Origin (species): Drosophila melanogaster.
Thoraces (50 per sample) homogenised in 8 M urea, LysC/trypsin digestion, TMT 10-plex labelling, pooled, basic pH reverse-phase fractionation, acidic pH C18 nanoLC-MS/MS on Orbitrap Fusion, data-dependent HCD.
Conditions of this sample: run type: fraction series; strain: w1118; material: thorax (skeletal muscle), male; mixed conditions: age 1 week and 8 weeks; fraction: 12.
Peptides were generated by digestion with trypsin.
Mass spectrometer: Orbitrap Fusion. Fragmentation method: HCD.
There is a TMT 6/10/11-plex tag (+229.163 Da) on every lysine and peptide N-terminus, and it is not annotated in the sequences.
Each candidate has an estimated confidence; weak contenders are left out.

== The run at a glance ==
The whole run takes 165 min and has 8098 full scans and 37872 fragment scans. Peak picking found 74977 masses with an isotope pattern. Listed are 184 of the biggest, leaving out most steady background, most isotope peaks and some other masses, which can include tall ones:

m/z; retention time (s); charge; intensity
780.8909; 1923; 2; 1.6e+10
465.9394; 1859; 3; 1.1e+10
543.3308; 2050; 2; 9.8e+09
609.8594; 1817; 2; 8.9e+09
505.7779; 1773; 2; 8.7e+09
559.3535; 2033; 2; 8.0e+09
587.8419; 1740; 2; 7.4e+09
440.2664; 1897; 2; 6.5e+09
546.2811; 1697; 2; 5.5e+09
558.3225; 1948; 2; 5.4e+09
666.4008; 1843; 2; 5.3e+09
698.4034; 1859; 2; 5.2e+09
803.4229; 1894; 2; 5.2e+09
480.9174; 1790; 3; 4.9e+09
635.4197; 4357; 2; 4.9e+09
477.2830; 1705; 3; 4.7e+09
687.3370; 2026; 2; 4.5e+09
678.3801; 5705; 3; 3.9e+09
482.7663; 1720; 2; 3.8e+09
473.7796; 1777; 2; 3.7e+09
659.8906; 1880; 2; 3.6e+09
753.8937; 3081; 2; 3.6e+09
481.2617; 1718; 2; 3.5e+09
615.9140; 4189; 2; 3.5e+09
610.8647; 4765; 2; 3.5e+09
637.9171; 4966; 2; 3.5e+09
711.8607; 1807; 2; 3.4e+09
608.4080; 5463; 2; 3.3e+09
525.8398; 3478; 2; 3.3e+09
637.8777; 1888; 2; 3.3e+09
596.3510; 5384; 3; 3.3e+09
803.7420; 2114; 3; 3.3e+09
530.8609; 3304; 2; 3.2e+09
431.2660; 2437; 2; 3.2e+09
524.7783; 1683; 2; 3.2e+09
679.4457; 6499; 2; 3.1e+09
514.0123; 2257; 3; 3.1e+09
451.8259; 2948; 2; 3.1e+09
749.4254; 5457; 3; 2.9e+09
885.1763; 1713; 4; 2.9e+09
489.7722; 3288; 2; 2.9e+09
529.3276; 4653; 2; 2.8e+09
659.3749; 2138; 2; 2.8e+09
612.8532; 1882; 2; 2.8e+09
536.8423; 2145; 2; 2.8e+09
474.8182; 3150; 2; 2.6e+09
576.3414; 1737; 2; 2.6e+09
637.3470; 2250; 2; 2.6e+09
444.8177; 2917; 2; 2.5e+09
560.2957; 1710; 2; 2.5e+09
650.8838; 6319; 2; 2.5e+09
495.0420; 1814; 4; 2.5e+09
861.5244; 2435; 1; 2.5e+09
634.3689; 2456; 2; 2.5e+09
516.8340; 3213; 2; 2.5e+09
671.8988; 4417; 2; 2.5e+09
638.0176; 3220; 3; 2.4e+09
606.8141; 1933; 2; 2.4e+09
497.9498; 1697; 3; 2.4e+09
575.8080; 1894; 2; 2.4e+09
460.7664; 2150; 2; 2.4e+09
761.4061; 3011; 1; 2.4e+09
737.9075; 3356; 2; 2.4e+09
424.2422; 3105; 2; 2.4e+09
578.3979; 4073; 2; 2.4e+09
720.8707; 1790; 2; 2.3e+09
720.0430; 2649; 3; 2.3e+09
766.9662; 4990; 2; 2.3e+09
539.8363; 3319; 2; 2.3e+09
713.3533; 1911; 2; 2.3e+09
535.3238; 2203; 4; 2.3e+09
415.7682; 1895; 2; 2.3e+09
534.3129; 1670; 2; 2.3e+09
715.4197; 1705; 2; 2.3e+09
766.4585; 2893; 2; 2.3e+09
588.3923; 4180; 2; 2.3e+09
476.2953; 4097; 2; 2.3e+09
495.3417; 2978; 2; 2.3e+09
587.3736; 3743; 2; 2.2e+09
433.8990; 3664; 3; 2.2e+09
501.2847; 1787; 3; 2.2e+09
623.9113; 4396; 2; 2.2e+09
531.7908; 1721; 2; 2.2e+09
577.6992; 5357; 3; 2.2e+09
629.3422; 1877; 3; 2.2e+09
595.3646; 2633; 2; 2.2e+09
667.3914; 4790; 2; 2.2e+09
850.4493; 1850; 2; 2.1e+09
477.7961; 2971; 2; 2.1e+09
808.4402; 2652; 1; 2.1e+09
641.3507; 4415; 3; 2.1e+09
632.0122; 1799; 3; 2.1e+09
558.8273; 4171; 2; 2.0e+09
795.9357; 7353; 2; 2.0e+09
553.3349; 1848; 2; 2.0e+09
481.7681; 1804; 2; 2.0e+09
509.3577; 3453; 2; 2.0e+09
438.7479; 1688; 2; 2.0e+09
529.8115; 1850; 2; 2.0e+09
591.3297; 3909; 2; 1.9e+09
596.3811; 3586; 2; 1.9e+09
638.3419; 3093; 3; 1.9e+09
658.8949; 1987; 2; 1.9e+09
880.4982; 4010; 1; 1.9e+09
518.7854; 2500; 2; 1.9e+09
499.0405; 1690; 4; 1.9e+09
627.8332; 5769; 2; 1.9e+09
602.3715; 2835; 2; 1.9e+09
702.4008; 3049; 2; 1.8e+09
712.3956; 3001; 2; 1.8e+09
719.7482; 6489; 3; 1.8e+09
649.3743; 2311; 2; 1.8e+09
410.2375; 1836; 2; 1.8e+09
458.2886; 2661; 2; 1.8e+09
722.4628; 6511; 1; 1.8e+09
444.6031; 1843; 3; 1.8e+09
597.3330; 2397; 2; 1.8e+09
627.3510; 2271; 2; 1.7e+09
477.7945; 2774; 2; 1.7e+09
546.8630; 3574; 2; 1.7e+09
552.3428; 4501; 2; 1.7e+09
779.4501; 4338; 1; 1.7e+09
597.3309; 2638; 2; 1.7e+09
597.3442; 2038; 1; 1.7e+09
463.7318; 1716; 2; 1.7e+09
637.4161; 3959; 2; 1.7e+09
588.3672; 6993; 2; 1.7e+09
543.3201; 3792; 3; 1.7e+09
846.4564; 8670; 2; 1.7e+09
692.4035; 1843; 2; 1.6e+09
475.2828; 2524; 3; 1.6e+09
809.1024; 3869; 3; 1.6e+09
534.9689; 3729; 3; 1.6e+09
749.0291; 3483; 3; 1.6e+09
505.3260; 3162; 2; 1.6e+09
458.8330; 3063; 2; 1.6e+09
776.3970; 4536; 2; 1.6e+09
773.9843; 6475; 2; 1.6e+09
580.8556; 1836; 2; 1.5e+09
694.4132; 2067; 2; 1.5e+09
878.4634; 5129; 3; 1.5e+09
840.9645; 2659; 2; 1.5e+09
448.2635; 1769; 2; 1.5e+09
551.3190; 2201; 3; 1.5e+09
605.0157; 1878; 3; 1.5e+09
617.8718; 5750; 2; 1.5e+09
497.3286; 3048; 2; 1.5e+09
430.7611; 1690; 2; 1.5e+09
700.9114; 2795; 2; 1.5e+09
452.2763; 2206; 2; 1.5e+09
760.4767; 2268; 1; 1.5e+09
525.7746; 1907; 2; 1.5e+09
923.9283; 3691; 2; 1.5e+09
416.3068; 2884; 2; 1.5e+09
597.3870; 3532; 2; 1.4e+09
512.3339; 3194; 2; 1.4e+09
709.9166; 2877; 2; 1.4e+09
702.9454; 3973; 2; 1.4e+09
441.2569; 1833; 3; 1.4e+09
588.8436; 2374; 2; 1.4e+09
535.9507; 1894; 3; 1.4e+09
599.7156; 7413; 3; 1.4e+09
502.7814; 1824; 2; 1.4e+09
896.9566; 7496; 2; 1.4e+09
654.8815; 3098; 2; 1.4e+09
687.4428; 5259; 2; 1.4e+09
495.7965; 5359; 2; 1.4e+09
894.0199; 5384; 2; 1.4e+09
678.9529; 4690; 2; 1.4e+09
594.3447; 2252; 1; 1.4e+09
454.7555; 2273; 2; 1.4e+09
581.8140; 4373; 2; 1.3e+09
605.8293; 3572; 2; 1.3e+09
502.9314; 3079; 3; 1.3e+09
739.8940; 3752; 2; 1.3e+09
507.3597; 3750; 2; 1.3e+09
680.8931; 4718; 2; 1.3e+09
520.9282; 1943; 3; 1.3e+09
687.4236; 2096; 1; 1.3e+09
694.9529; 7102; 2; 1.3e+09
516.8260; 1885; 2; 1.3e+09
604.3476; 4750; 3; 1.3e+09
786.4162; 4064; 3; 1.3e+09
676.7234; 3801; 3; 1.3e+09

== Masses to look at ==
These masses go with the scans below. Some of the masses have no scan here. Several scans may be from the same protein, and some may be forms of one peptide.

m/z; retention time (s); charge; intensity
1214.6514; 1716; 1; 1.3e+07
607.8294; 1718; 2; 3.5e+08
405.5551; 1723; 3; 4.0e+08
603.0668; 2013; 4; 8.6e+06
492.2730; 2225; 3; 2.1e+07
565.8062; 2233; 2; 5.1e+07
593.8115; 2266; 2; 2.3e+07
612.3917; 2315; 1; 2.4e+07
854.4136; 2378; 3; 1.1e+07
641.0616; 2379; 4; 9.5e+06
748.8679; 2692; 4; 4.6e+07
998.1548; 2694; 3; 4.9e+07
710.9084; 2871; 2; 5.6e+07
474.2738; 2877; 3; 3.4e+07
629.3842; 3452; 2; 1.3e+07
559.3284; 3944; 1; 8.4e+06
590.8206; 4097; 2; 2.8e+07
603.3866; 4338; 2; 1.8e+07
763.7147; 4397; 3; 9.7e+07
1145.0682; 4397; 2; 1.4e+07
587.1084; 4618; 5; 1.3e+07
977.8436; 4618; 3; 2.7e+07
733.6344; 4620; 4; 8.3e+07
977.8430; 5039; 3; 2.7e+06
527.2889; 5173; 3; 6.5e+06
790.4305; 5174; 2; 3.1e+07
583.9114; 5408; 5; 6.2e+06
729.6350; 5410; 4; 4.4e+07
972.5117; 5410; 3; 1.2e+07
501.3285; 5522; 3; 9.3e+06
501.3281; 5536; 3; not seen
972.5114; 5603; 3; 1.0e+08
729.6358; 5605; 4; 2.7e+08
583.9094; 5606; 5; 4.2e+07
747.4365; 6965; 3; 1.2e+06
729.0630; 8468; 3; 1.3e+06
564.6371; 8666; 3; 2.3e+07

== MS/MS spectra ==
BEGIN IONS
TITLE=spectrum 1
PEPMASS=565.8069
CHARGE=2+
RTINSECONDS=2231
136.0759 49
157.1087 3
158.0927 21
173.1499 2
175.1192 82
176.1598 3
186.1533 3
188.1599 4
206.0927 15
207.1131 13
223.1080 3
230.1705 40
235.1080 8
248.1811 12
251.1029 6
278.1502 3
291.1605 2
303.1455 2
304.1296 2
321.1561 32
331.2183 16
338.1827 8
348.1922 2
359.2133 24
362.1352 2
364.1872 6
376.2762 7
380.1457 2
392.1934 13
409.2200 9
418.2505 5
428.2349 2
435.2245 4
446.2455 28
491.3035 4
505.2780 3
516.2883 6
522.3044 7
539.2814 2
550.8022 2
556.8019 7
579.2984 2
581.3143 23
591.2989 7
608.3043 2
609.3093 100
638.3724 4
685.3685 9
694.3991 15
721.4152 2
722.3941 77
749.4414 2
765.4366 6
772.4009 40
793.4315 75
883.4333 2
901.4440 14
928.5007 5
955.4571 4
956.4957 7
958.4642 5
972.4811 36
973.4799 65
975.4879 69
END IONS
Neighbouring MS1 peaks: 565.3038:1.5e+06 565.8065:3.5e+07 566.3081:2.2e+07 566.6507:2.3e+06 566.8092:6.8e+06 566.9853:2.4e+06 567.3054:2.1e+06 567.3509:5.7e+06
Matches:
1) ESYIAYR (confidence 99%)
Protein: Neprilysin-2 (Nep2, A0A0B4K692)
Annotated peaks: Imm-Y 136.0759 | y1-18 157.1087 | y1-17 158.0927 | y1 175.1192 | internal-AY-28 207.1131 | internal-SY-28 223.1080 | whole tag 230.1705 | internal-AY 235.1080 | internal-SY 251.1029 | y2-17 321.1561 | a1 331.2183 | y2 338.1827 | internal-YIA 348.1922 | b1 359.2133 | internal-SYI 364.1872 | y3-17 392.1934 | y3 409.2200 | a2 418.2505 | b2-18 428.2349 | internal-SYIA 435.2245 | b2 446.2455 | y4-17 505.2780 | y4 522.3044 | p-18^2+ 556.8019 | a3 581.3143 | b3-18 591.2989 | b3 609.3093 | y5 685.3685 | a4 694.3991 | b4 722.3941 | a5 765.4366 | y6 772.4009 | b5 793.4315 | a6 928.5007 | b6 956.4957

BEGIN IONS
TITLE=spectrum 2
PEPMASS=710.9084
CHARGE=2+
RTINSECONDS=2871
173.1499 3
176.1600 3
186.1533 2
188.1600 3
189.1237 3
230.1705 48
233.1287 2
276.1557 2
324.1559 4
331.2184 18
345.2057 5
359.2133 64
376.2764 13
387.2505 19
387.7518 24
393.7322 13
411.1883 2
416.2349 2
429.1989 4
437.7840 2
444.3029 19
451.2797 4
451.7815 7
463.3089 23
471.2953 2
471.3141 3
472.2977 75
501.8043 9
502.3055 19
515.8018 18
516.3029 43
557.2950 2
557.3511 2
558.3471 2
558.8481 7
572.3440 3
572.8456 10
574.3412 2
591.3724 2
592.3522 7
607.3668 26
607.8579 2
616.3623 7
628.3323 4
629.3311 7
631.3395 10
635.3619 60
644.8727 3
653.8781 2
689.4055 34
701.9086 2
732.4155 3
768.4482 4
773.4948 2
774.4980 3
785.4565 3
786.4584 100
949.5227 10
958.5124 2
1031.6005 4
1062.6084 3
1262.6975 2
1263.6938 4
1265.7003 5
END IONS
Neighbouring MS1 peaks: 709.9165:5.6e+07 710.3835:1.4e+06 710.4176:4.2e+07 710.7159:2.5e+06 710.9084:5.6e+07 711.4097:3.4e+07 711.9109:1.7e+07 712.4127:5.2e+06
Matches:
1) ELYPPESK (confidence 99%)
Protein: GEO10187p1 (Dmel\CG14483, Q4QPR8)
Annotated peaks: whole tag 230.1705 | internal-PPE 324.1559 | a1 331.2184 | y4^2+ 345.2057 | b1 359.2133 | y1 376.2764 | y5^2+ 393.7322 | internal-PPES 411.1883 | a2 444.3029 | y2 463.3089 | b2 472.2977 | y3-18 574.3412 | y3 592.3522 | a3 607.3668 | b3 635.3619 | y4 689.4055 | p-18^2+ 701.9086 | b4 732.4155 | y5-18 768.4482 | y5 786.4584 | y6 949.5227 | b6 958.5124 | y7 1062.6084

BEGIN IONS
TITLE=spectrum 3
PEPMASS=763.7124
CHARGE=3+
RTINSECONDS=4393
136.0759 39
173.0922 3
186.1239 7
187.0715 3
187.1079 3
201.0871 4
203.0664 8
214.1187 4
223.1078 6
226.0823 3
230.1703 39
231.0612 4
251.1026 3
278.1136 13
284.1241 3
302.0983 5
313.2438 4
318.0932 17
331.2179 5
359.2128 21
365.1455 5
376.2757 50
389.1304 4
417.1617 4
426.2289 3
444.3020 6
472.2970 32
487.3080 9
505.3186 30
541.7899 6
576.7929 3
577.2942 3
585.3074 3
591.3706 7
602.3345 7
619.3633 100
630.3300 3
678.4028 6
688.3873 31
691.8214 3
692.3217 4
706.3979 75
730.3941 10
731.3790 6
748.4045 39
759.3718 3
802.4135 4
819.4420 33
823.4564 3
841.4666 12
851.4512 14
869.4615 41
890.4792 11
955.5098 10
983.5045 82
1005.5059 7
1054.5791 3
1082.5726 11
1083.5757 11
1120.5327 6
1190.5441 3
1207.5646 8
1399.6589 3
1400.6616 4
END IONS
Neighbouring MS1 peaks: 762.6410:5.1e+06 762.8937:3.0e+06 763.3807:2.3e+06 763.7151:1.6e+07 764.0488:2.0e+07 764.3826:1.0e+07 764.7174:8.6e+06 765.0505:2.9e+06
Matches:
1) ELFSYNVSDDAAENEK (confidence 99%)
Protein: FAM172 family protein homolog CG10038 (CG10038, Q95RN0)
Annotated peaks: Imm-Y 136.0759 | internal-AE-28 173.0922 | internal-NV-28 186.1239 | internal-DA 187.0715 | internal-VS 187.1079 | internal-AE 201.0871 | internal-SD 203.0664 | internal-NV 214.1187 | internal-SY-28 223.1078 | whole tag 230.1703 | internal-DD 231.0612 | internal-SY 251.1026 | internal-YN 278.1136 | internal-DDA 302.0983 | internal-SDD 318.0932 | a1 331.2179 | b1 359.2128 | internal-SYN 365.1455 | y1 376.2757 | internal-SDDA 389.1304 | internal-VSDD 417.1617 | a2 444.3020 | b2 472.2970 | y2-18 487.3080 | y2 505.3186 | a3 591.3706 | y3-17 602.3345 | b3 619.3633 | a4 678.4028 | b4-18 688.3873 | b4 706.3979 | y4-18 730.3941 | y4-17 731.3790 | y4 748.4045 | y5-17 802.4135 | y5 819.4420 | a5 841.4666 | b5-18 851.4512 | b5 869.4615 | y6 890.4792 | a6 955.5098 | b6 983.5045 | y7 1005.5059 | a7 1054.5791 | b7 1082.5726 | b7 isotope 1083.5757 | y8 1120.5327 | y9-17 1190.5441 | y9 1207.5646 | b10 1399.6589 | b10 isotope 1400.6616

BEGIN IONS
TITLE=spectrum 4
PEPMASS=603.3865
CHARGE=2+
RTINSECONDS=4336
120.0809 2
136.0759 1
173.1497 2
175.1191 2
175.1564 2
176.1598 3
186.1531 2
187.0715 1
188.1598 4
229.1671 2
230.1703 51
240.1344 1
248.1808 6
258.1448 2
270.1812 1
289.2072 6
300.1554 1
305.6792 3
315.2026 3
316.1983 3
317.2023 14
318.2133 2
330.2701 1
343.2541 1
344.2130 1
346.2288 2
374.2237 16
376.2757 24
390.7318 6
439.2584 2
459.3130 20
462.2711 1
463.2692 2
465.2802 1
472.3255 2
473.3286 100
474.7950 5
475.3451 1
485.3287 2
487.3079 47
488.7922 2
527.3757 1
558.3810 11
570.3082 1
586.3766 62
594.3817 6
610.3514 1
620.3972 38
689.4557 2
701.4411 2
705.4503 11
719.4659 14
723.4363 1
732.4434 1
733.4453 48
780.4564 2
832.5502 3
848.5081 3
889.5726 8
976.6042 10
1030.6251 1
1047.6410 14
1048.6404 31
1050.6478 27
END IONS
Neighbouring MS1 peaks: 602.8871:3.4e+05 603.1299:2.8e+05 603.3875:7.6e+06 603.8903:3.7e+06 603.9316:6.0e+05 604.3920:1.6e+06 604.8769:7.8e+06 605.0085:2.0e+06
Matches:
1) SGLVFPK (confidence 99%)
Protein: RE13646p (PNKP, Q8MZ20)
Annotated peaks: Imm-F 120.0809 | whole tag 230.1703 | internal-GLV 270.1812 | a1 289.2072 | b1 317.2023 | a2 346.2288 | b2 374.2237 | y1 376.2757 | a3 459.3130 | y2 473.3286 | b3 487.3079 | a4 558.3810 | b4 586.3766 | p-18^2+ 594.3817 | y3 620.3972 | a5 705.4503 | y4 719.4659 | b5 733.4453 | y5 832.5502 | y6 889.5726

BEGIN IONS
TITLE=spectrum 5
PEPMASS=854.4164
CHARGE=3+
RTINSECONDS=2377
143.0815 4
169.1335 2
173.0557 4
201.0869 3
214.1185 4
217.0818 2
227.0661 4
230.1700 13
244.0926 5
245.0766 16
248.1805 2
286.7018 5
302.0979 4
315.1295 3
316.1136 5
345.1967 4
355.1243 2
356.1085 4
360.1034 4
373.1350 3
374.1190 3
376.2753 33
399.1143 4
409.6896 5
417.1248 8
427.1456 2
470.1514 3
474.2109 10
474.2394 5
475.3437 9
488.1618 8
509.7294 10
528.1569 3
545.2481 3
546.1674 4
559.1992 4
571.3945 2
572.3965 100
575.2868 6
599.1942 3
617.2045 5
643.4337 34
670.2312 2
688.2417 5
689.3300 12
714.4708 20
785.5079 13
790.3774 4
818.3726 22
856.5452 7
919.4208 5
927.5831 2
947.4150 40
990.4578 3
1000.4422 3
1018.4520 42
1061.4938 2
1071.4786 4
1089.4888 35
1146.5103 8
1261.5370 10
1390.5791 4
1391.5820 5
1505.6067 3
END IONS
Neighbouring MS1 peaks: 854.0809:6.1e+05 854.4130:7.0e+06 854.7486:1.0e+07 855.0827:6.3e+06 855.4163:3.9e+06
Matches:
1) DETNEEAAGDEDEAAAAAPVK (confidence 99%)
Protein: RE14391p (Sec63, Q9VS57)
Annotated peaks: internal-AA 143.0815 | internal-GD 173.0557 | internal-EA 201.0869 | internal-AAA 214.1185 | internal-DE-28 217.0818 | internal-DE-18 227.0661 | whole tag 230.1700 | internal-NE 244.0926 | internal-DE 245.0766 | y3^2+ 286.7018 | internal-GDE 302.0979 | internal-AAGD 315.1295 | internal-DEA 316.1136 | b1 345.1967 | internal-NEE-18 355.1243 | internal-EDE-18 356.1085 | internal-DED 360.1034 | internal-NEE 373.1350 | internal-EDE 374.1190 | y1 376.2753 | internal-GDED 417.1248 | b2 474.2394 | y2 475.3437 | y3 572.3965 | b3 575.2868 | y4 643.4337 | b4 689.3300 | y5 714.4708 | y6 785.5079 | a5 790.3774 | b5 818.3726 | y7 856.5452 | a6 919.4208 | y8 927.5831 | b6 947.4150 | a7 990.4578 | b7-18 1000.4422 | b7 1018.4520 | a8 1061.4938 | b8-18 1071.4786 | b8 1089.4888 | b9 1146.5103 | b10 1261.5370 | b11 1390.5791 | b11 isotope 1391.5820 | b12 1505.6067

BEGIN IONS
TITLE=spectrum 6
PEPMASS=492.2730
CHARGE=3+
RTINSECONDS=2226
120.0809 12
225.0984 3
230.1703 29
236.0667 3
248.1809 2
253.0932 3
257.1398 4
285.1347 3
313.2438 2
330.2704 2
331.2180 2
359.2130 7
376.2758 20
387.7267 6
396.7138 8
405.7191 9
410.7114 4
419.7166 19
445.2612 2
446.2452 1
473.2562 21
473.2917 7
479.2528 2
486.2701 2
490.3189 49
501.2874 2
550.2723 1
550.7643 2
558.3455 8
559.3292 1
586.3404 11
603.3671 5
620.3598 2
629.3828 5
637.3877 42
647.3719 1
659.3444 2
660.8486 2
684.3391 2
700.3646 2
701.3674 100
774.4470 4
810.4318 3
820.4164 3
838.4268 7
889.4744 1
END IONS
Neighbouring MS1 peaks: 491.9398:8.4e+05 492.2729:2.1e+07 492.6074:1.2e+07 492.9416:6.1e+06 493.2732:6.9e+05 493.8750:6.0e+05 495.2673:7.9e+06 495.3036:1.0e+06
Matches:
1) ENLDHFNK (confidence 99%)
Protein: Serine/threonine-protein kinase PAK mbt (mbt, Q9VXE5)
Annotated peaks: Imm-F 120.0809 | internal-DH-28 225.0984 | whole tag 230.1703 | internal-DH 253.0932 | internal-HF-28 257.1398 | internal-HF 285.1347 | a1 331.2180 | b1 359.2130 | y1 376.2758 | y4^2+ 387.7267 | b5-18^2+ 410.7114 | b5^2+ 419.7166 | a2 445.2612 | b2 473.2562 | y2-17 473.2917 | p-18^3+ 486.2701 | y2 490.3189 | b7^2+ 550.2723 | a3 558.3455 | b3 586.3404 | y3-17 620.3598 | y3 637.3877 | b4-17 684.3391 | b4 701.3674 | y4 774.4470 | a5 810.4318 | b5-18 820.4164 | b5 838.4268 | y5 889.4744

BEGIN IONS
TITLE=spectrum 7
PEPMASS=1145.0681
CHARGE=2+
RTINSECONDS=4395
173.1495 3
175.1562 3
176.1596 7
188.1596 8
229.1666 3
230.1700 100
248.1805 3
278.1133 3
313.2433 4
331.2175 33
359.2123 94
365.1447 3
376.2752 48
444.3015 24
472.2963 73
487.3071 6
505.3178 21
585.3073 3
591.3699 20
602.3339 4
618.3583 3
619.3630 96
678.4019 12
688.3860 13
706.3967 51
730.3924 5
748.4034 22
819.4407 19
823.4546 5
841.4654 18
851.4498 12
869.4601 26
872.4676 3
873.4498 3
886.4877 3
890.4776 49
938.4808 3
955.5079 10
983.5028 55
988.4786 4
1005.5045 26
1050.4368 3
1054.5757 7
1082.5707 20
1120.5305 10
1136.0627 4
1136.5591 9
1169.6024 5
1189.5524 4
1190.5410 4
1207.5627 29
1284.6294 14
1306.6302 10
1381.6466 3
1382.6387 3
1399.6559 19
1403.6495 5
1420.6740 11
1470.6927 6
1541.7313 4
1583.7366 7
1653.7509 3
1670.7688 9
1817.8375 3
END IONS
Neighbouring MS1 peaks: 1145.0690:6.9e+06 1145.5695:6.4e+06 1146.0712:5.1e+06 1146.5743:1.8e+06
Same neutral mass as scan 3, in a different charge state and at about the same time. Recurring here: scan 3's y1, y2, y4, y5, y6, y7, y8 and y9.
Matches:
1) ELFSYNVSDDAAENEK (confidence 99%)
Protein: FAM172 family protein homolog CG10038 (CG10038, Q95RN0)
Annotated peaks: whole tag 230.1700 | internal-YN 278.1133 | a1 331.2175 | b1 359.2123 | internal-SYN 365.1447 | y1 376.2752 | a2 444.3015 | b2 472.2963 | y2-18 487.3071 | y2 505.3178 | a3 591.3699 | y3-17 602.3339 | b3 619.3630 | a4 678.4019 | b4-18 688.3860 | b4 706.3967 | y4-18 730.3924 | y4 748.4034 | y5 819.4407 | a5 841.4654 | b5-18 851.4498 | b5 869.4601 | y6-18 872.4676 | y6-17 873.4498 | y6 890.4776 | a6 955.5079 | b6 983.5028 | y7-17 988.4786 | y7 1005.5045 | a7 1054.5757 | b7 1082.5707 | y8 1120.5305 | p-18^2+ 1136.0627 | p-17^2+ 1136.5591 | b8 1169.6024 | y9-18 1189.5524 | y9-17 1190.5410 | y9 1207.5627 | b9 1284.6294 | y10 1306.6302 | b10-18 1381.6466 | b10-17 1382.6387 | b10 1399.6559 | y11-17 1403.6495 | y11 1420.6740 | b11 1470.6927 | b12 1541.7313 | y12 1583.7366 | b13-17 1653.7509 | b13 1670.7688 | y14 1817.8375

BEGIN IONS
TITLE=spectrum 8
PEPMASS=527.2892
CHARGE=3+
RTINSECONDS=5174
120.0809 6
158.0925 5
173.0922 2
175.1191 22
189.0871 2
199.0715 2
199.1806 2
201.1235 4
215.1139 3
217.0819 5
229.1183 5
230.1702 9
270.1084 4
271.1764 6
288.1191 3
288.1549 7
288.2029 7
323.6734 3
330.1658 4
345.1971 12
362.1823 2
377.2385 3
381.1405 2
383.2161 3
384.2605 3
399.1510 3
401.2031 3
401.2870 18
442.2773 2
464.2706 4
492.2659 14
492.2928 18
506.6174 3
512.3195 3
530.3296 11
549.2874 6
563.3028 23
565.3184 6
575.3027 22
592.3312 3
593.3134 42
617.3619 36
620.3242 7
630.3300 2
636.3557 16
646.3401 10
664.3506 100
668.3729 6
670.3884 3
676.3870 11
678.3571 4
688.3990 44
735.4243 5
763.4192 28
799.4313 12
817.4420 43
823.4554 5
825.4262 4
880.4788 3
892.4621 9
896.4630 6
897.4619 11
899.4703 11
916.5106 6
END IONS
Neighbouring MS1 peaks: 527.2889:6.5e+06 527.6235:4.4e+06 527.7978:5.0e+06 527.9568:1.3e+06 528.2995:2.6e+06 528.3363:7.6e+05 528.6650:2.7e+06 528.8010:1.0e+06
Matches:
1) DFTAVEASELIR (confidence 99%)
Protein: Proteasome subunit beta type-4 (Prosbeta7, Q9VNA5)
Annotated peaks: Imm-F 120.0809 | y1-17 158.0925 | internal-TA 173.0922 | y1 175.1191 | internal-SE-28 189.0871 | internal-SE-18 199.0715 | internal-VE-28 201.1235 | internal-SE 217.0819 | internal-VE 229.1183 | whole tag 230.1702 | internal-EAS-18 270.1084 | y2-17 271.1764 | internal-EAS 288.1191 | y2 288.2029 | internal-SEL 330.1658 | b1 345.1971 | y3-17 384.2605 | internal-TAVE 401.2031 | y3 401.2870 | a2 464.2706 | b2 492.2659 | y4-18 512.3195 | y4 530.3296 | a3 565.3184 | b3-18 575.3027 | b3 593.3134 | y5 617.3619 | a4 636.3557 | b4-18 646.3401 | b4 664.3506 | y6-18 670.3884 | y6 688.3990 | a5 735.4243 | b5 763.4192 | y7-18 799.4313 | y7 817.4420 | b6 892.4621 | y8 916.5106

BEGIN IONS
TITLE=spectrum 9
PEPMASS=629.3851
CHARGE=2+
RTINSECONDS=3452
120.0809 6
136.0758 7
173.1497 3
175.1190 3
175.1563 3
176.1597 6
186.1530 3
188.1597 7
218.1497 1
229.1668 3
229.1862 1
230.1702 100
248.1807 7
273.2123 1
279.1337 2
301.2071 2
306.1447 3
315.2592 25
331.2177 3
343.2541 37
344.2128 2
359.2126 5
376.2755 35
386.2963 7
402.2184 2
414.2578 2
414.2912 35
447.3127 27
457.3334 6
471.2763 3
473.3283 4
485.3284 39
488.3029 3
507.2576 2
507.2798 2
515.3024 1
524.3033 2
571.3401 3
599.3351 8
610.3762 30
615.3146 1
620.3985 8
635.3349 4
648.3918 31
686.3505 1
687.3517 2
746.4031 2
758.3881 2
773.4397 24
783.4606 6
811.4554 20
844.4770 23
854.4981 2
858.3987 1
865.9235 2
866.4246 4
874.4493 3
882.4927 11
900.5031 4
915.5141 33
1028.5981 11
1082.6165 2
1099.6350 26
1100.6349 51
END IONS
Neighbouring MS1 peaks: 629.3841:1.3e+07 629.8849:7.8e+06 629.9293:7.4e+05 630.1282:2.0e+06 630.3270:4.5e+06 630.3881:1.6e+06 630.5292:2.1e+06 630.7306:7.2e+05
Matches:
1) LAAYYAK (confidence 99%)
Protein: Neprilysin-2 (Nep2, A0A0B4K692)
Annotated peaks: Imm-Y 136.0758 | whole tag 230.1702 | internal-AAY 306.1447 | a1 315.2592 | b1 343.2541 | y1 376.2755 | a2 386.2963 | b2 414.2912 | y2 447.3127 | a3 457.3334 | b3 485.3284 | y3 610.3762 | a4 620.3985 | b4 648.3918 | y4 773.4397 | a5 783.4606 | b5 811.4554 | y5 844.4770 | a6 854.4981 | b6 882.4927 | y6 915.5141

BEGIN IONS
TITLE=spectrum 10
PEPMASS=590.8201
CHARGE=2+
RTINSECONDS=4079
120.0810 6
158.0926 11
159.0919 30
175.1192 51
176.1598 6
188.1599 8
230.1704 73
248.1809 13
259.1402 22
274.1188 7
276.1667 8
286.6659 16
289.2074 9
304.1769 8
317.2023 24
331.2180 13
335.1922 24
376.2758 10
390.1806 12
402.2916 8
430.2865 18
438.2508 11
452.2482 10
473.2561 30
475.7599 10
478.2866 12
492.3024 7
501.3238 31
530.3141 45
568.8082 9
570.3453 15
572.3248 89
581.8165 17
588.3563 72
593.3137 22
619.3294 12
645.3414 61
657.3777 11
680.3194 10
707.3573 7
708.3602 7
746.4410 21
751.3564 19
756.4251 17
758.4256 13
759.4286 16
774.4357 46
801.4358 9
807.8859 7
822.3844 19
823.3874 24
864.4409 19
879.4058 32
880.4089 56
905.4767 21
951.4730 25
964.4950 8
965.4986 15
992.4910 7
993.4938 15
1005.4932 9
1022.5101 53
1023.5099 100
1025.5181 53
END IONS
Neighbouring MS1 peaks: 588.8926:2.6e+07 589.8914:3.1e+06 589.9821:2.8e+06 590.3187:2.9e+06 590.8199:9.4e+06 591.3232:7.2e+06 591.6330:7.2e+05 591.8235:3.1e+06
Matches:
1) SLASWMTR (confidence 99%)
Protein: Proteasome subunit beta type-4 (Prosbeta7, Q9VNA5)
Annotated peaks: y1-17 158.0926 | Imm-W 159.0919 | y1 175.1192 | whole tag 230.1704 | y2-17 259.1402 | y2 276.1667 | a1 289.2074 | b1 317.2023 | y3-17 390.1806 | a2 402.2916 | b2 430.2865 | b3 501.3238 | b4-18 570.3453 | p-18^2+ 581.8165 | b4 588.3563 | y5 680.3194 | a5 746.4410 | y6 751.3564 | b5-18 756.4251 | b5 774.4357 | y7 864.4409 | b6 905.4767

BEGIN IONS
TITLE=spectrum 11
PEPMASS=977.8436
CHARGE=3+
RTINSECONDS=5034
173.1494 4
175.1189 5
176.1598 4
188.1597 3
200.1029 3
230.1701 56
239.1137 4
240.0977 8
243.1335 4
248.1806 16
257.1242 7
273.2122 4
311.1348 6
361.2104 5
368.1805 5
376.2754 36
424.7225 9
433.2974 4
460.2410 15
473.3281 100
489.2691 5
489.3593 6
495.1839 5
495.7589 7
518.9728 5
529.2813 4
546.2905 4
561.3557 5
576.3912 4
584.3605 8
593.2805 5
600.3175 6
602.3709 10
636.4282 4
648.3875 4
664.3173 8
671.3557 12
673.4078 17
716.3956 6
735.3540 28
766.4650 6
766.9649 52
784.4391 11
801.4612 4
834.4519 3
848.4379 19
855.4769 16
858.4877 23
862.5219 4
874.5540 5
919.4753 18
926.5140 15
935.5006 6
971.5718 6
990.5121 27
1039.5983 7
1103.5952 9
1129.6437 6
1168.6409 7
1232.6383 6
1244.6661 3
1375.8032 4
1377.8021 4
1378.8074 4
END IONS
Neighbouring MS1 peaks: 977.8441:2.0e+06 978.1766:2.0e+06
Matches:
1) M(ox)SEAALAAIEAQQQDGTIGQAEPK (confidence 99%)
Protein: RE20510p (tmn, Q8I0D4)
Annotated peaks: internal-AQ 200.1029 | whole tag 230.1701 | internal-IE 243.1335 | internal-QQ 257.1242 | y1 376.2754 | y2 473.3281 | b3-64 529.2813 | y3-18 584.3605 | b3 593.2805 | b4-64 600.3175 | y3 602.3709 | b4 664.3173 | b5-64 671.3557 | y4 673.4078 | b5 735.3540 | y5-17 784.4391 | y5 801.4612 | b6 848.4379 | b7-64 855.4769 | y6 858.4877 | b7 919.4753 | b8-64 926.5140 | y7 971.5718 | b8 990.5121 | b9-64 1039.5983 | b9 1103.5952 | y9 1129.6437 | b10-64 1168.6409 | b10 1232.6383 | y10 1244.6661

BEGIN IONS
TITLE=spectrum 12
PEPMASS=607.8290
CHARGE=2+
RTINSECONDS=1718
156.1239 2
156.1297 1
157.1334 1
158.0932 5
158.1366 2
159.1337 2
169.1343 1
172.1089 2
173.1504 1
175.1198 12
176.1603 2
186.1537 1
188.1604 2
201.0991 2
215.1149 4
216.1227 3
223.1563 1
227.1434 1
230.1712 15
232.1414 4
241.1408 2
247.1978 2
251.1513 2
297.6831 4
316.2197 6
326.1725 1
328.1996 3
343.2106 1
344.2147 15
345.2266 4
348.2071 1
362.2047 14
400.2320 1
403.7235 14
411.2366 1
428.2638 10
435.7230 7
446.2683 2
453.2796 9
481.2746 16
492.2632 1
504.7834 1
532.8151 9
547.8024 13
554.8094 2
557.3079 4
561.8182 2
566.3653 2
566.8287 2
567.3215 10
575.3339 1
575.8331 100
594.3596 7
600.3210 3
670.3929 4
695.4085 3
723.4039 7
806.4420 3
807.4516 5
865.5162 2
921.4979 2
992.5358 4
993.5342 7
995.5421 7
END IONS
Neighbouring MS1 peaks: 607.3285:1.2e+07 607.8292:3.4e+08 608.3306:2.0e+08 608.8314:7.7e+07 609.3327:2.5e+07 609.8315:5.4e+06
Matches:
1) NHLEM(ox)IGR (confidence 99%)
Protein: Mf5 protein (Mf, Q9VFC7)
Annotated peaks: y1-17 158.0932 | y1 175.1198 | y2-17 215.1149 | whole tag 230.1712 | y2 232.1414 | a1 316.2197 | y3-17 328.1996 | b1 344.2147 | y3 345.2266 | b4^2+ 362.2047 | y4-64 428.2638 | b5^2+ 435.7230 | a2 453.2796 | b2 481.2746 | y4 492.2632 | y5-64 557.3079 | a3 566.3653 | p-64^2+ 575.8331 | b3 594.3596 | y6-64 670.3929 | a4 695.4085 | b4 723.4039 | b5-64 806.4420 | y7-64 807.4516

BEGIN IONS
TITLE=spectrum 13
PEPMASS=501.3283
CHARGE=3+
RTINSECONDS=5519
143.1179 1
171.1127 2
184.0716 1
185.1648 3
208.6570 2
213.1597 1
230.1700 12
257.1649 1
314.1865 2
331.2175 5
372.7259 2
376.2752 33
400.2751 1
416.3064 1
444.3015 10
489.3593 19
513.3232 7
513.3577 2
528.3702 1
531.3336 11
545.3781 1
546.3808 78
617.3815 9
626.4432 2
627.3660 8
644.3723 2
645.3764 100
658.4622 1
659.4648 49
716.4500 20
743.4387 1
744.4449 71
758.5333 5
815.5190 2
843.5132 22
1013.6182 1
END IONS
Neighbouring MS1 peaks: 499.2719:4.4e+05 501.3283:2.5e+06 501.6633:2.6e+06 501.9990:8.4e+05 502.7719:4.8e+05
Matches:
1) TISNVVIGLK (confidence 99%)
Protein: RuvB-like helicase 1 (pont, Q9VH07)
Annotated peaks: internal-IG-28 143.1179 | internal-IG 171.1127 | internal-VI-28 185.1648 | internal-VI 213.1597 | whole tag 230.1700 | b1 331.2175 | y1 376.2752 | a2 416.3064 | b2 444.3015 | y2 489.3593 | b3-18 513.3232 | y3-18 528.3702 | b3 531.3336 | y3 546.3808 | a4 617.3815 | b4-18 627.3660 | b4 645.3764 | y4 659.4648 | a5 716.4500 | b5 744.4449 | y5 758.5333 | a6 815.5190 | b6 843.5132 | b8 1013.6182

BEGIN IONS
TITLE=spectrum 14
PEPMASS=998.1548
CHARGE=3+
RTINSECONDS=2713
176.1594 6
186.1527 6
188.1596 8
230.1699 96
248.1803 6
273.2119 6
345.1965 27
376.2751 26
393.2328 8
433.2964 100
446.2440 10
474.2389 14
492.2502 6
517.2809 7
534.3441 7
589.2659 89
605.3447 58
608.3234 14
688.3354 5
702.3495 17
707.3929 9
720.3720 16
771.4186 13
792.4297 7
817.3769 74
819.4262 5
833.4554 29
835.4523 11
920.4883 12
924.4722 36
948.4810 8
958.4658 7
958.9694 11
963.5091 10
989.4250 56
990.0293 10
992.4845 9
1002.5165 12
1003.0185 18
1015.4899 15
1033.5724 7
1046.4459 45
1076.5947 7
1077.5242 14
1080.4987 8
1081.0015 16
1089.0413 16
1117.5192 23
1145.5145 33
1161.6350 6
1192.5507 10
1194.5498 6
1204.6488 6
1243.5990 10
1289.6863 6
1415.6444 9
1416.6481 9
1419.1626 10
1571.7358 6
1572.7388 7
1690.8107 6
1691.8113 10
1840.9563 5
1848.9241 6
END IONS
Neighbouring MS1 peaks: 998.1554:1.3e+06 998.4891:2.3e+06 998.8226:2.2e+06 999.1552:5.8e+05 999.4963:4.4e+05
Matches:
1) DEDIDGDGVPNSKDEDIDGDGK (confidence 99%)
Protein: RE20510p (tmn, Q8I0D4)
Annotated peaks: whole tag 230.1699 | b1 345.1965 | y1 376.2751 | y2 433.2964 | a2 446.2440 | b2 474.2389 | b3 589.2659 | y4 605.3447 | b4 702.3495 | y5 720.3720 | internal-PNSKD 771.4186 | b5 817.3769 | y6 833.4554 | y13^2+ 924.4722 | y7 948.4810 | b14^2+ 958.4658 | b14^2+ isotope 958.9694 | b7 989.4250 | p-17^3+ 992.4845 | y15^2+ 1002.5165 | y15^2+ isotope 1003.0185 | b8 1046.4459 | y8 1077.5242 | b16^2+ 1080.4987 | b16^2+ isotope 1081.0015 | a9 1117.5192 | b9 1145.5145 | y9 1192.5507 | b18^2+ 1194.5498

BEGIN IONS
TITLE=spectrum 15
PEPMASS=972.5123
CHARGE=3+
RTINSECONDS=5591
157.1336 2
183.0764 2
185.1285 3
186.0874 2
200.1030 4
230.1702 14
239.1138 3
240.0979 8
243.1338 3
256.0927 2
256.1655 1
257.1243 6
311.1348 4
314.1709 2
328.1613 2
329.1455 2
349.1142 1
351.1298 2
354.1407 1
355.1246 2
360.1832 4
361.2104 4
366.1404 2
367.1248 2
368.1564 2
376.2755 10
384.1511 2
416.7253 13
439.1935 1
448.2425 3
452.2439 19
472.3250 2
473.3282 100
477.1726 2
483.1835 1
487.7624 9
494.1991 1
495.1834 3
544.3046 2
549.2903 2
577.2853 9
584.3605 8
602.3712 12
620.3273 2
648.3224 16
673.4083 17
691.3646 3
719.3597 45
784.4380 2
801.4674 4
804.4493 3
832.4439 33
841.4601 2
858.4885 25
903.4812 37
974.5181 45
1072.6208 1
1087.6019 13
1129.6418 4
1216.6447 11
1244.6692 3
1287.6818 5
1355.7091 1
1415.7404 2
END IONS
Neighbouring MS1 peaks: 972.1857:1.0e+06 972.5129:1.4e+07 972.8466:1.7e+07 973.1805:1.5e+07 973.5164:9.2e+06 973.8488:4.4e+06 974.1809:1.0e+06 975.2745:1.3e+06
Relative to scan 11, this peptide measures about 15.99 Da lighter. Recurring here: scan 11's y1, y2, y3, y4, y5, y6, y9 and y10. Shifted by that mass: that scan's b3 to 577.2853, b4 to 648.3224, b5 to 719.3597, b6 to 832.4439, b7 to 903.4812.
Matches:
1) MSEAALAAIEAQQQDGTIGQAEPK (confidence 99%)
Protein: RE20510p (tmn, Q8I0D4)
Annotated peaks: internal-AL-28 157.1336 | internal-AL 185.1285 | internal-GQ 186.0874 | internal-AQ 200.1030 | whole tag 230.1702 | internal-IE 243.1338 | internal-AAL 256.1655 | internal-QQ 257.1243 | internal-EAQ-18 311.1348 | internal-AIE 314.1709 | internal-AQQ 328.1613 | internal-EAQ 329.1455 | b1 361.2104 | y1 376.2755 | b2 448.2425 | y2 473.3282 | a3 549.2903 | b3 577.2853 | y3-18 584.3605 | y3 602.3712 | a4 620.3273 | b4 648.3224 | y4 673.4083 | a5 691.3646 | b5 719.3597 | y5-17 784.4380 | y5 801.4674 | a6 804.4493 | b6 832.4439 | y6-17 841.4601 | y6 858.4885 | b7 903.4812 | b8 974.5181 | y8 1072.6208 | b9 1087.6019 | y9 1129.6418 | b10 1216.6447 | y10 1244.6692 | b11 1287.6818 | y11-17 1355.7091 | b12 1415.7404

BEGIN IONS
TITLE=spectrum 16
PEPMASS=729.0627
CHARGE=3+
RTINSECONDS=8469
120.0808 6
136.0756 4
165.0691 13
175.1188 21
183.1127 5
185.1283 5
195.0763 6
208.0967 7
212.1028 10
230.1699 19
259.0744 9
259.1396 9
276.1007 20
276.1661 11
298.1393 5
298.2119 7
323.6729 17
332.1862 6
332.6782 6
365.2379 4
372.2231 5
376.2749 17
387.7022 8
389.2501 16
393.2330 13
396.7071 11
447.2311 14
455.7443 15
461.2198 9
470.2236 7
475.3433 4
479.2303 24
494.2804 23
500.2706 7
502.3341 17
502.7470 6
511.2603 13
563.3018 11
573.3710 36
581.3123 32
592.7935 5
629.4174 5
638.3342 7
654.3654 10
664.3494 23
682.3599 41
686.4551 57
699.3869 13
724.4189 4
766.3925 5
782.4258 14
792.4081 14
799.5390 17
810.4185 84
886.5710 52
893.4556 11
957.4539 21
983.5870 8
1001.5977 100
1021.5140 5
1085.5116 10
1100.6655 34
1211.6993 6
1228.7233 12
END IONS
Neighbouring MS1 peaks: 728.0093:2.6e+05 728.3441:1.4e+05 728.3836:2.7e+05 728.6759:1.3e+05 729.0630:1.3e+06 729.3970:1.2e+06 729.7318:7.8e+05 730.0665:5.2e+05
Matches:
1) YTSTQM(ox)QVDSILALLTR (confidence 99%)
Protein: MIP04942p (CG15891-RA, C1C3G9)
Annotated peaks: Imm-Y 136.0756 | y1 175.1188 | internal-LA 185.1283 | whole tag 230.1699 | y2-17 259.1396 | internal-QM(ox) 276.1007 | y2 276.1661 | internal-ILA 298.2119 | a1 365.2379 | y3-17 372.2231 | y3 389.2501 | b1 393.2330 | b2 494.2804 | y4 502.3341 | b3-18 563.3018 | y5 573.3710 | b3 581.3123 | a4 654.3654 | b4-18 664.3494 | b4 682.3599 | y6 686.4551 | a5 782.4258 | b5-18 792.4081 | y7 799.5390 | b5 810.4185 | y8 886.5710 | b6-64 893.4556 | b6 957.4539 | y9-18 983.5870 | y9 1001.5977 | b7-64 1021.5140 | b7 1085.5116 | y10 1100.6655 | y11-17 1211.6993 | y11 1228.7233

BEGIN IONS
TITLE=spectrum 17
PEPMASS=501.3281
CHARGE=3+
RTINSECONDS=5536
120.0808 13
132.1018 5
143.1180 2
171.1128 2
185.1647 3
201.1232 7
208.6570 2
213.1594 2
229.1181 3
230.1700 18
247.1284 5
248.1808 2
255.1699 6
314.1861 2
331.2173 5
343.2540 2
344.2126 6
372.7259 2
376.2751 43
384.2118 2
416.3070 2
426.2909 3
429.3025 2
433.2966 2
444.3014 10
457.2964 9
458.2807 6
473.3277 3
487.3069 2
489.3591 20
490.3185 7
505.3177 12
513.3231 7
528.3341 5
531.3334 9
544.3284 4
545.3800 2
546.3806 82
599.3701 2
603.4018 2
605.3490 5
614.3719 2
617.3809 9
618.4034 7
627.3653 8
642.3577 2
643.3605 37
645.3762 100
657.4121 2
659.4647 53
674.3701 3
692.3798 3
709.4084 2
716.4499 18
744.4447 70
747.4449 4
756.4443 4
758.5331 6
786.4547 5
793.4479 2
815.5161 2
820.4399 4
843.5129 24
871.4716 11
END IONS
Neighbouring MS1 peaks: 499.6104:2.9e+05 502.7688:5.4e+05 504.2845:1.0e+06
The same precursor as scan 13 and at about the same time. The peaks in common include scan 13's b4, b5, b6, y1, y2, y3, y4 and y5.
Matches:
1) TISNVVIGLK (confidence 99%)
Protein: RuvB-like helicase 1 (pont, Q9VH07)
Annotated peaks: internal-IG-28 143.1180 | internal-IG 171.1128 | internal-VI-28 185.1647 | internal-IS 201.1232 | internal-VI 213.1594 | whole tag 230.1700 | b1 331.2173 | y1 376.2751 | a2 416.3070 | b2-18 426.2909 | y6^2+ 429.3025 | b2 444.3014 | y2 489.3591 | b3-18 513.3231 | b3 531.3334 | y3 546.3806 | a4 617.3809 | b4-18 627.3653 | b4 645.3762 | y4 659.4647 | a5 716.4499 | b5 744.4447 | y5 758.5331 | a6 815.5161 | b6 843.5129

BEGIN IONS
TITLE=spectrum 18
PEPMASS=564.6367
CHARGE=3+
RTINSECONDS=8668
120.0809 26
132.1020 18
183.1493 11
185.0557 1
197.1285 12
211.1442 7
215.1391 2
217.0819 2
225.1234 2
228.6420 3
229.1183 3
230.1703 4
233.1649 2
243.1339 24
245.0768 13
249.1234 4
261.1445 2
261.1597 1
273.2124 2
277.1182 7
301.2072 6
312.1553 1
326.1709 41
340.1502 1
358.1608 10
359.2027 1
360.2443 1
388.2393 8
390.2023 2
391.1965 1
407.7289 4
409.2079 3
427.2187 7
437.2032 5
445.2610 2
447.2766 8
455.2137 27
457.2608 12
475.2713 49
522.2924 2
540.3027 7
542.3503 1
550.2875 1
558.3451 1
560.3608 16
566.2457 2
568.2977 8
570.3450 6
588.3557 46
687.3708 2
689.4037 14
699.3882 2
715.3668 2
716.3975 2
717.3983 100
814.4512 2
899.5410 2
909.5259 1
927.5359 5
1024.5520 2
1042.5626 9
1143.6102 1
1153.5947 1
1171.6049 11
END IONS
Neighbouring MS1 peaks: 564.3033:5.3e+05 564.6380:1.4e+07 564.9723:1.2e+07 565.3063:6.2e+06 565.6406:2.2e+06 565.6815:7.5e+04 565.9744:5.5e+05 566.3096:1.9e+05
Matches:
1) ASSLEPLDELFEL (confidence 99%)
Protein: a variant or close relative of Mf5 protein (Mf, Q9VFC7)
Annotated peaks: Imm-F 120.0809 | y1 132.1020 | internal-PL-28 183.1493 | internal-PL 211.1442 | internal-DE-28 217.0819 | internal-LD 229.1183 | whole tag 230.1703 | internal-LF-28 233.1649 | y2-18 243.1339 | internal-DE 245.0768 | internal-FE-28 249.1234 | y2 261.1445 | internal-LF 261.1597 | a1 273.2124 | internal-FE 277.1182 | b1 301.2072 | internal-PLD 326.1709 | internal-LDE-18 340.1502 | internal-LDE 358.1608 | a2 360.2443 | b2 388.2393 | y3-18 390.2023 | internal-SLEP 427.2187 | a3 447.2766 | internal-EPLD 455.2137 | b3-18 457.2608 | b3 475.2713 | a4 560.3608 | internal-PLDEL 568.2977 | b4-18 570.3450 | b4 588.3557 | a5 689.4037 | b5-18 699.3882 | internal-PLDELF 715.3668 | b5 717.3983 | b6 814.4512 | a7 899.5410 | b7-18 909.5259 | b7 927.5359 | b8-18 1024.5520 | b8 1042.5626 | a9 1143.6102 | b9-18 1153.5947 | b9 1171.6049

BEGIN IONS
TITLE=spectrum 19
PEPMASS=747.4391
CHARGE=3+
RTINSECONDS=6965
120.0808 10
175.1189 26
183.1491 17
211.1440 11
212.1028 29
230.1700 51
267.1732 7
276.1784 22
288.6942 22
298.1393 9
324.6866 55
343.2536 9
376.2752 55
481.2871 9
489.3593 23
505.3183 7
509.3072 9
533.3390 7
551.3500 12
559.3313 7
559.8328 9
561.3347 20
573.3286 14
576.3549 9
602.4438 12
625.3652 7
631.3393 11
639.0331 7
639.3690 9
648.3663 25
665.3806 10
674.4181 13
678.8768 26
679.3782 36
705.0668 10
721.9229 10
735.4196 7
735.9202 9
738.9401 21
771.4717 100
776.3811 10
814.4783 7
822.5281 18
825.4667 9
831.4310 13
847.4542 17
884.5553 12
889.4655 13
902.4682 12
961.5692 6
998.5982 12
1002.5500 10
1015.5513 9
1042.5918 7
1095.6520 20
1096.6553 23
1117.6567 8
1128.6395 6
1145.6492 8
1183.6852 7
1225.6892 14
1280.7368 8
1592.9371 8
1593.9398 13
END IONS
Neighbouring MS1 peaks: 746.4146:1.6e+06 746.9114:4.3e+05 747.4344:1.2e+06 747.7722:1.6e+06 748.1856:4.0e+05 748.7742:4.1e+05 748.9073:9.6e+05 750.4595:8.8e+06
Matches:
1) FRDLLSPSPNLPISSIVR (confidence 99%)
Protein: Mf5 protein (Mf, Q9VFC7)
Annotated peaks: Imm-F 120.0808 | y1 175.1189 | internal-LP-28 183.1491 | internal-LP 211.1440 | internal-PN 212.1028 | whole tag 230.1700 | b2^2+ 267.1732 | b3^2+ 324.6866 | b6^2+ 481.2871 | b2 533.3390 | y5 561.3347 | b8^2+ 573.3286 | b3-17 631.3393 | b3 648.3663 | y6 674.4181 | b10^2+ 678.8768 | b10^2+ isotope 679.3782 | b11^2+ 735.4196 | b11^2+ isotope 735.9202 | y7 771.4717 | y8 884.5553 | b6 961.5692 | y9 998.5982 | y10 1095.6520 | y10 isotope 1096.6553 | a8 1117.6567 | b8 1145.6492 | y15 1592.9371 | y15 isotope 1593.9398

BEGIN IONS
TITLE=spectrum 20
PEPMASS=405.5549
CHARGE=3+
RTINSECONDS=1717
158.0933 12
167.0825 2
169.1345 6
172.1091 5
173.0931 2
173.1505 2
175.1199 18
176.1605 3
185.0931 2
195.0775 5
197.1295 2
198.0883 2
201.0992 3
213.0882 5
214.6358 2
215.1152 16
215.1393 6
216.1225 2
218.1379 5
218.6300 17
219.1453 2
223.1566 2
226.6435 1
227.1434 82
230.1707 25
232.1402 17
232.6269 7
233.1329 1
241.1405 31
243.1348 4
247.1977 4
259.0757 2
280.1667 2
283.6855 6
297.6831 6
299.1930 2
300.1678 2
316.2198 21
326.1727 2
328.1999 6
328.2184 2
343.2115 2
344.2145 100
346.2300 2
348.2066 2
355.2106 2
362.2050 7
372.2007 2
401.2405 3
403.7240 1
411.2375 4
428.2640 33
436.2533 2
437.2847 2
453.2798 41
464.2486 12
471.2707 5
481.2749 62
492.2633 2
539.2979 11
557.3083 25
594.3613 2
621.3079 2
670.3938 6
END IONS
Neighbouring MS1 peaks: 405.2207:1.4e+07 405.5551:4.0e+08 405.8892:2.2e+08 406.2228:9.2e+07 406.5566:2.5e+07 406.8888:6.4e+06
Same neutral mass as scan 12, in a different charge state and at about the same time. Shared peaks include that scan's b1, b2, b3, b4^2+, y1, y2 and y4.
Matches:
1) NHLEM(ox)IGR (confidence 99%)
Protein: Mf5 protein (Mf, Q9VFC7)
Annotated peaks: y1-17 158.0933 | y1 175.1199 | y2-17 215.1152 | internal-LE-28 215.1393 | whole tag 230.1707 | y2 232.1402 | b2-17^2+ 232.6269 | b2^2+ 241.1405 | internal-LE 243.1348 | b3^2+ 297.6831 | a1 316.2198 | y3-17 328.1999 | b1 344.2145 | b4^2+ 362.2050 | y4-64 428.2640 | a2 453.2798 | b2-17 464.2486 | b2 481.2749 | y4 492.2633 | y5-64 557.3083 | b3 594.3613 | y5 621.3079 | y6-64 670.3938

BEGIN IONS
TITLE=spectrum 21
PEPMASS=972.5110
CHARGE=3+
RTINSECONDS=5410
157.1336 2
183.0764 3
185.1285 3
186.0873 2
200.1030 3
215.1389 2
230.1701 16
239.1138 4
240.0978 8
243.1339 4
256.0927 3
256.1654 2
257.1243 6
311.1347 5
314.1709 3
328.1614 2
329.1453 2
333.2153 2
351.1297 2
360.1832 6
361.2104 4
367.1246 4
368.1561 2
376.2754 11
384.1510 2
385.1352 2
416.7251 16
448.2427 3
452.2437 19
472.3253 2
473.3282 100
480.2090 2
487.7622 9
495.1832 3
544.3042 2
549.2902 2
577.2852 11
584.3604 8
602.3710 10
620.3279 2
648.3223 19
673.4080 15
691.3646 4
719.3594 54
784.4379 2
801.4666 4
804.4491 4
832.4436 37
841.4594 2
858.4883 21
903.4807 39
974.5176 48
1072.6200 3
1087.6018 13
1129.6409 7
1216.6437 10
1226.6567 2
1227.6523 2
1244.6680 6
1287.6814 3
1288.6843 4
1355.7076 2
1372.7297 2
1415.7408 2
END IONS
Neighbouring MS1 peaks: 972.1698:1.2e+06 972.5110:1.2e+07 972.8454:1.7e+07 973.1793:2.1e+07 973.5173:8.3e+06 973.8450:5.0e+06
The same precursor as scan 15, but 3 min earlier. The peaks in common include that scan's y2, y3, y4, y5, y6, y8, y9 and y10.
Matches:
1) MSEAALAAIEAQQQDGTIGQAEPK (confidence 99%)
Protein: RE20510p (tmn, Q8I0D4)
Annotated peaks: internal-AL-28 157.1336 | internal-AL 185.1285 | internal-GQ 186.0873 | internal-AQ 200.1030 | internal-TI 215.1389 | whole tag 230.1701 | internal-IE 243.1339 | internal-AAL 256.1654 | internal-QQ 257.1243 | internal-EAQ-18 311.1347 | internal-AIE 314.1709 | internal-AQQ 328.1614 | internal-EAQ 329.1453 | a1 333.2153 | b1 361.2104 | y1 376.2754 | b2 448.2427 | y2 473.3282 | a3 549.2902 | b3 577.2852 | y3-18 584.3604 | y3 602.3710 | a4 620.3279 | b4 648.3223 | y4 673.4080 | a5 691.3646 | b5 719.3594 | y5-17 784.4379 | y5 801.4666 | a6 804.4491 | b6 832.4436 | y6-17 841.4594 | y6 858.4883 | b7 903.4807 | b8 974.5176 | y8 1072.6200 | b9 1087.6018 | y9 1129.6409 | b10 1216.6437 | y10-18 1226.6567 | y10-17 1227.6523 | y10 1244.6680 | b11 1287.6814 | b11 isotope 1288.6843 | y11-17 1355.7076 | y11 1372.7297 | b12 1415.7408

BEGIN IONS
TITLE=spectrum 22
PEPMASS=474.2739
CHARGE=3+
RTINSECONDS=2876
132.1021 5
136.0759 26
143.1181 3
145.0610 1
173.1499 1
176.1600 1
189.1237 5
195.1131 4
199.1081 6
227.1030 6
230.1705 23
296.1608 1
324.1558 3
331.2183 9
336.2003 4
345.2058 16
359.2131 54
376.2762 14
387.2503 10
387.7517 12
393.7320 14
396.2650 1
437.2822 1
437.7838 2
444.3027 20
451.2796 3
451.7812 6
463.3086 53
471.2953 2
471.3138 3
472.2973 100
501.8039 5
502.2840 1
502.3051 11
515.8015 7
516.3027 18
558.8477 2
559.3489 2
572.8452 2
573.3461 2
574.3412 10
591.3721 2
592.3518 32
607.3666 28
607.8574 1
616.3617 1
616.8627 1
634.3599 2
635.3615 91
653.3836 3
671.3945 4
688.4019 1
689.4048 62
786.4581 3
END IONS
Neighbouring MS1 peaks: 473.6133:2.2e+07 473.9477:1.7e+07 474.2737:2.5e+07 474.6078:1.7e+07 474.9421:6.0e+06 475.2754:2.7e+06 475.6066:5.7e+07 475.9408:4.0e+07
The same neutral mass as scan 2, at another charge and at about the same time. Shared peaks include scan 2's b3, y1, y2, y3, y4, y4^2+, y5 and y5^2+.
Matches:
1) ELYPPESK (confidence 99%)
Protein: GEO10187p1 (Dmel\CG14483, Q4QPR8)
Annotated peaks: Imm-Y 136.0759 | internal-PP 195.1131 | internal-PE-28 199.1081 | internal-PE 227.1030 | whole tag 230.1705 | internal-PPE 324.1558 | a1 331.2183 | y4-18^2+ 336.2003 | y4^2+ 345.2058 | b1 359.2131 | y1 376.2762 | y5^2+ 393.7320 | a2 444.3027 | y2 463.3086 | b2 472.2973 | y3-18 574.3412 | y3 592.3518 | a3 607.3666 | b3 635.3615 | y4-18 671.3945 | y4 689.4048 | y5 786.4581

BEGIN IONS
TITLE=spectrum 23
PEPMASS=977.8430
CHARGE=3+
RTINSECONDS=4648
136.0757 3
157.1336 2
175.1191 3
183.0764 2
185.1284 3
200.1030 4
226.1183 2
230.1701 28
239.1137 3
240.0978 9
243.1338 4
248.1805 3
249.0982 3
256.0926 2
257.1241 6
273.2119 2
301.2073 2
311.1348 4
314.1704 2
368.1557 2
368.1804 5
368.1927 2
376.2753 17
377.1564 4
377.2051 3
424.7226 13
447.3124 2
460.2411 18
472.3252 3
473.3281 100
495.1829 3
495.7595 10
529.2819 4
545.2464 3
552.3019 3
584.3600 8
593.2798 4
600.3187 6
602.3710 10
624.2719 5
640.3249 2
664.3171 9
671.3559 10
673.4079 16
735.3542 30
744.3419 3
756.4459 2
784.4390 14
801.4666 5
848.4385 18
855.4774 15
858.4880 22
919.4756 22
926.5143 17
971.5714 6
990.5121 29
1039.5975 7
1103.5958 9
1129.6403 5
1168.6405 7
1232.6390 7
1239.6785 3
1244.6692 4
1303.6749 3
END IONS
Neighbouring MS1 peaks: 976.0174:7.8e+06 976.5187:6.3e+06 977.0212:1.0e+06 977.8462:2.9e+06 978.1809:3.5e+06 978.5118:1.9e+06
Same precursor as scan 11, but 6 min earlier. Shared peaks include scan 11's y2, y3, y4, y5, y6, y7, y9 and y10.
Matches:
1) M(ox)SEAALAAIEAQQQDGTIGQAEPK (confidence 99%)
Protein: RE20510p (tmn, Q8I0D4)
Annotated peaks: internal-AL-28 157.1336 | internal-AL 185.1284 | internal-AQ 200.1030 | whole tag 230.1701 | internal-IE 243.1338 | internal-QQ 257.1241 | internal-AIE 314.1704 | y1 376.2753 | b1 377.2051 | y2 473.3281 | b3-64 529.2819 | y3-18 584.3600 | b3 593.2798 | b4-64 600.3187 | y3 602.3710 | b4 664.3171 | b5-64 671.3559 | y4 673.4079 | b5 735.3542 | y5-17 784.4390 | y5 801.4666 | b6 848.4385 | b7-64 855.4774 | y6 858.4880 | b7 919.4756 | b8-64 926.5143 | y7 971.5714 | b8 990.5121 | b9-64 1039.5975 | b9 1103.5958 | y9 1129.6403 | b10-64 1168.6405 | b10 1232.6390 | b11-64 1239.6785 | y10 1244.6692 | b11 1303.6749

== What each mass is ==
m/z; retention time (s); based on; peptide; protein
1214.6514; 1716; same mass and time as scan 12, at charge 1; NHLEM(ox)IGR; Mf5 protein (Q9VFC7)
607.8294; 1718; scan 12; NHLEM(ox)IGR; Mf5 protein (Q9VFC7)
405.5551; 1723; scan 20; NHLEM(ox)IGR; Mf5 protein (Q9VFC7)
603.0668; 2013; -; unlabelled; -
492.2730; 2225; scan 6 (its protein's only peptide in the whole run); ENLDHFNK; mbt (rests on one peptide)
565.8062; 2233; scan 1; ESYIAYR; Nep2
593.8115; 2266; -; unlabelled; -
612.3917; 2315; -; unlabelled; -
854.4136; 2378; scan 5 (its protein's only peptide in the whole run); DETNEEAAGDEDEAAAAAPVK; Sec63 (rests on one peptide)
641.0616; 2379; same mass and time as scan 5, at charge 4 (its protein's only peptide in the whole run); DETNEEAAGDEDEAAAAAPVK; Sec63 (rests on one peptide)
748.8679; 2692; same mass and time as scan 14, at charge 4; DEDIDGDGVPNSKDEDIDGDGK; tmn
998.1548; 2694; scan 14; DEDIDGDGVPNSKDEDIDGDGK; tmn
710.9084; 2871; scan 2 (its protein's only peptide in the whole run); ELYPPESK; GEO10187p1 (Q4QPR8) (rests on one peptide)
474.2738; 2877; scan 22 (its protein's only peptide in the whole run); ELYPPESK; GEO10187p1 (Q4QPR8) (rests on one peptide)
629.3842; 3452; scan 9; LAAYYAK; Nep2
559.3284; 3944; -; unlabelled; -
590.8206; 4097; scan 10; SLASWMTR; Prosbeta7
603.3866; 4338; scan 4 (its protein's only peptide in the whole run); SGLVFPK; PNKP (rests on one peptide)
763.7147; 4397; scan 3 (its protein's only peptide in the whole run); ELFSYNVSDDAAENEK; CG10038 (rests on one peptide)
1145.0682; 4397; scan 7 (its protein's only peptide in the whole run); ELFSYNVSDDAAENEK; CG10038 (rests on one peptide)
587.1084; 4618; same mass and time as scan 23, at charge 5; M(ox)SEAALAAIEAQQQDGTIGQAEPK; tmn
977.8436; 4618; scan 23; M(ox)SEAALAAIEAQQQDGTIGQAEPK; tmn
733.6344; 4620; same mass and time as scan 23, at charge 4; M(ox)SEAALAAIEAQQQDGTIGQAEPK; tmn
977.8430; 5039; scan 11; M(ox)SEAALAAIEAQQQDGTIGQAEPK; tmn
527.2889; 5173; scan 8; DFTAVEASELIR; Prosbeta7
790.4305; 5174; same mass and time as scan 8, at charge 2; DFTAVEASELIR; Prosbeta7
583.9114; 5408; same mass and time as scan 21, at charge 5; MSEAALAAIEAQQQDGTIGQAEPK; tmn
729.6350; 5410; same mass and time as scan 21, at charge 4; MSEAALAAIEAQQQDGTIGQAEPK; tmn
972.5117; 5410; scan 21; MSEAALAAIEAQQQDGTIGQAEPK; tmn
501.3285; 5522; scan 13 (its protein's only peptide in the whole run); TISNVVIGLK; pont (rests on one peptide)
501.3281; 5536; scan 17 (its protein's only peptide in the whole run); TISNVVIGLK; pont (rests on one peptide)
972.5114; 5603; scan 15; MSEAALAAIEAQQQDGTIGQAEPK; tmn
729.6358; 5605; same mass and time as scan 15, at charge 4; MSEAALAAIEAQQQDGTIGQAEPK; tmn
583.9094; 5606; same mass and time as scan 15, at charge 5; MSEAALAAIEAQQQDGTIGQAEPK; tmn
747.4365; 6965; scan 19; FRDLLSPSPNLPISSIVR; Mf5 protein (Q9VFC7)
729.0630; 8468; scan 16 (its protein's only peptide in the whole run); YTSTQM(ox)QVDSILALLTR; MIP04942p (C1C3G9) (rests on one peptide)
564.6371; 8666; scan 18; ASSLEPLDELFEL; a variant or close relative of Mf5 protein (Q9VFC7)

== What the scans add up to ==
- Scans 1 and 9: 2 peptides of Neprilysin-2 (Nep2, A0A0B4K692). These scans cover residues 516-522 and 681-687 of its 774 residues.
- Scans 8 and 10: 2 peptides of Proteasome subunit beta type-4 (Prosbeta7, Q9VNA5). These scans cover residues 136-143 and 209-220 of its 268 residues.
- Scans 11, 14, 15, 21 and 23: 2 peptides of RE20510p (tmn, Q8I0D4). These scans cover residues 166-187 and 926-949 of its 952 residues.
- Scans 12, 18, 19 and 20: 3 peptides of Mf5 protein (Mf, Q9VFC7) or of its close relatives.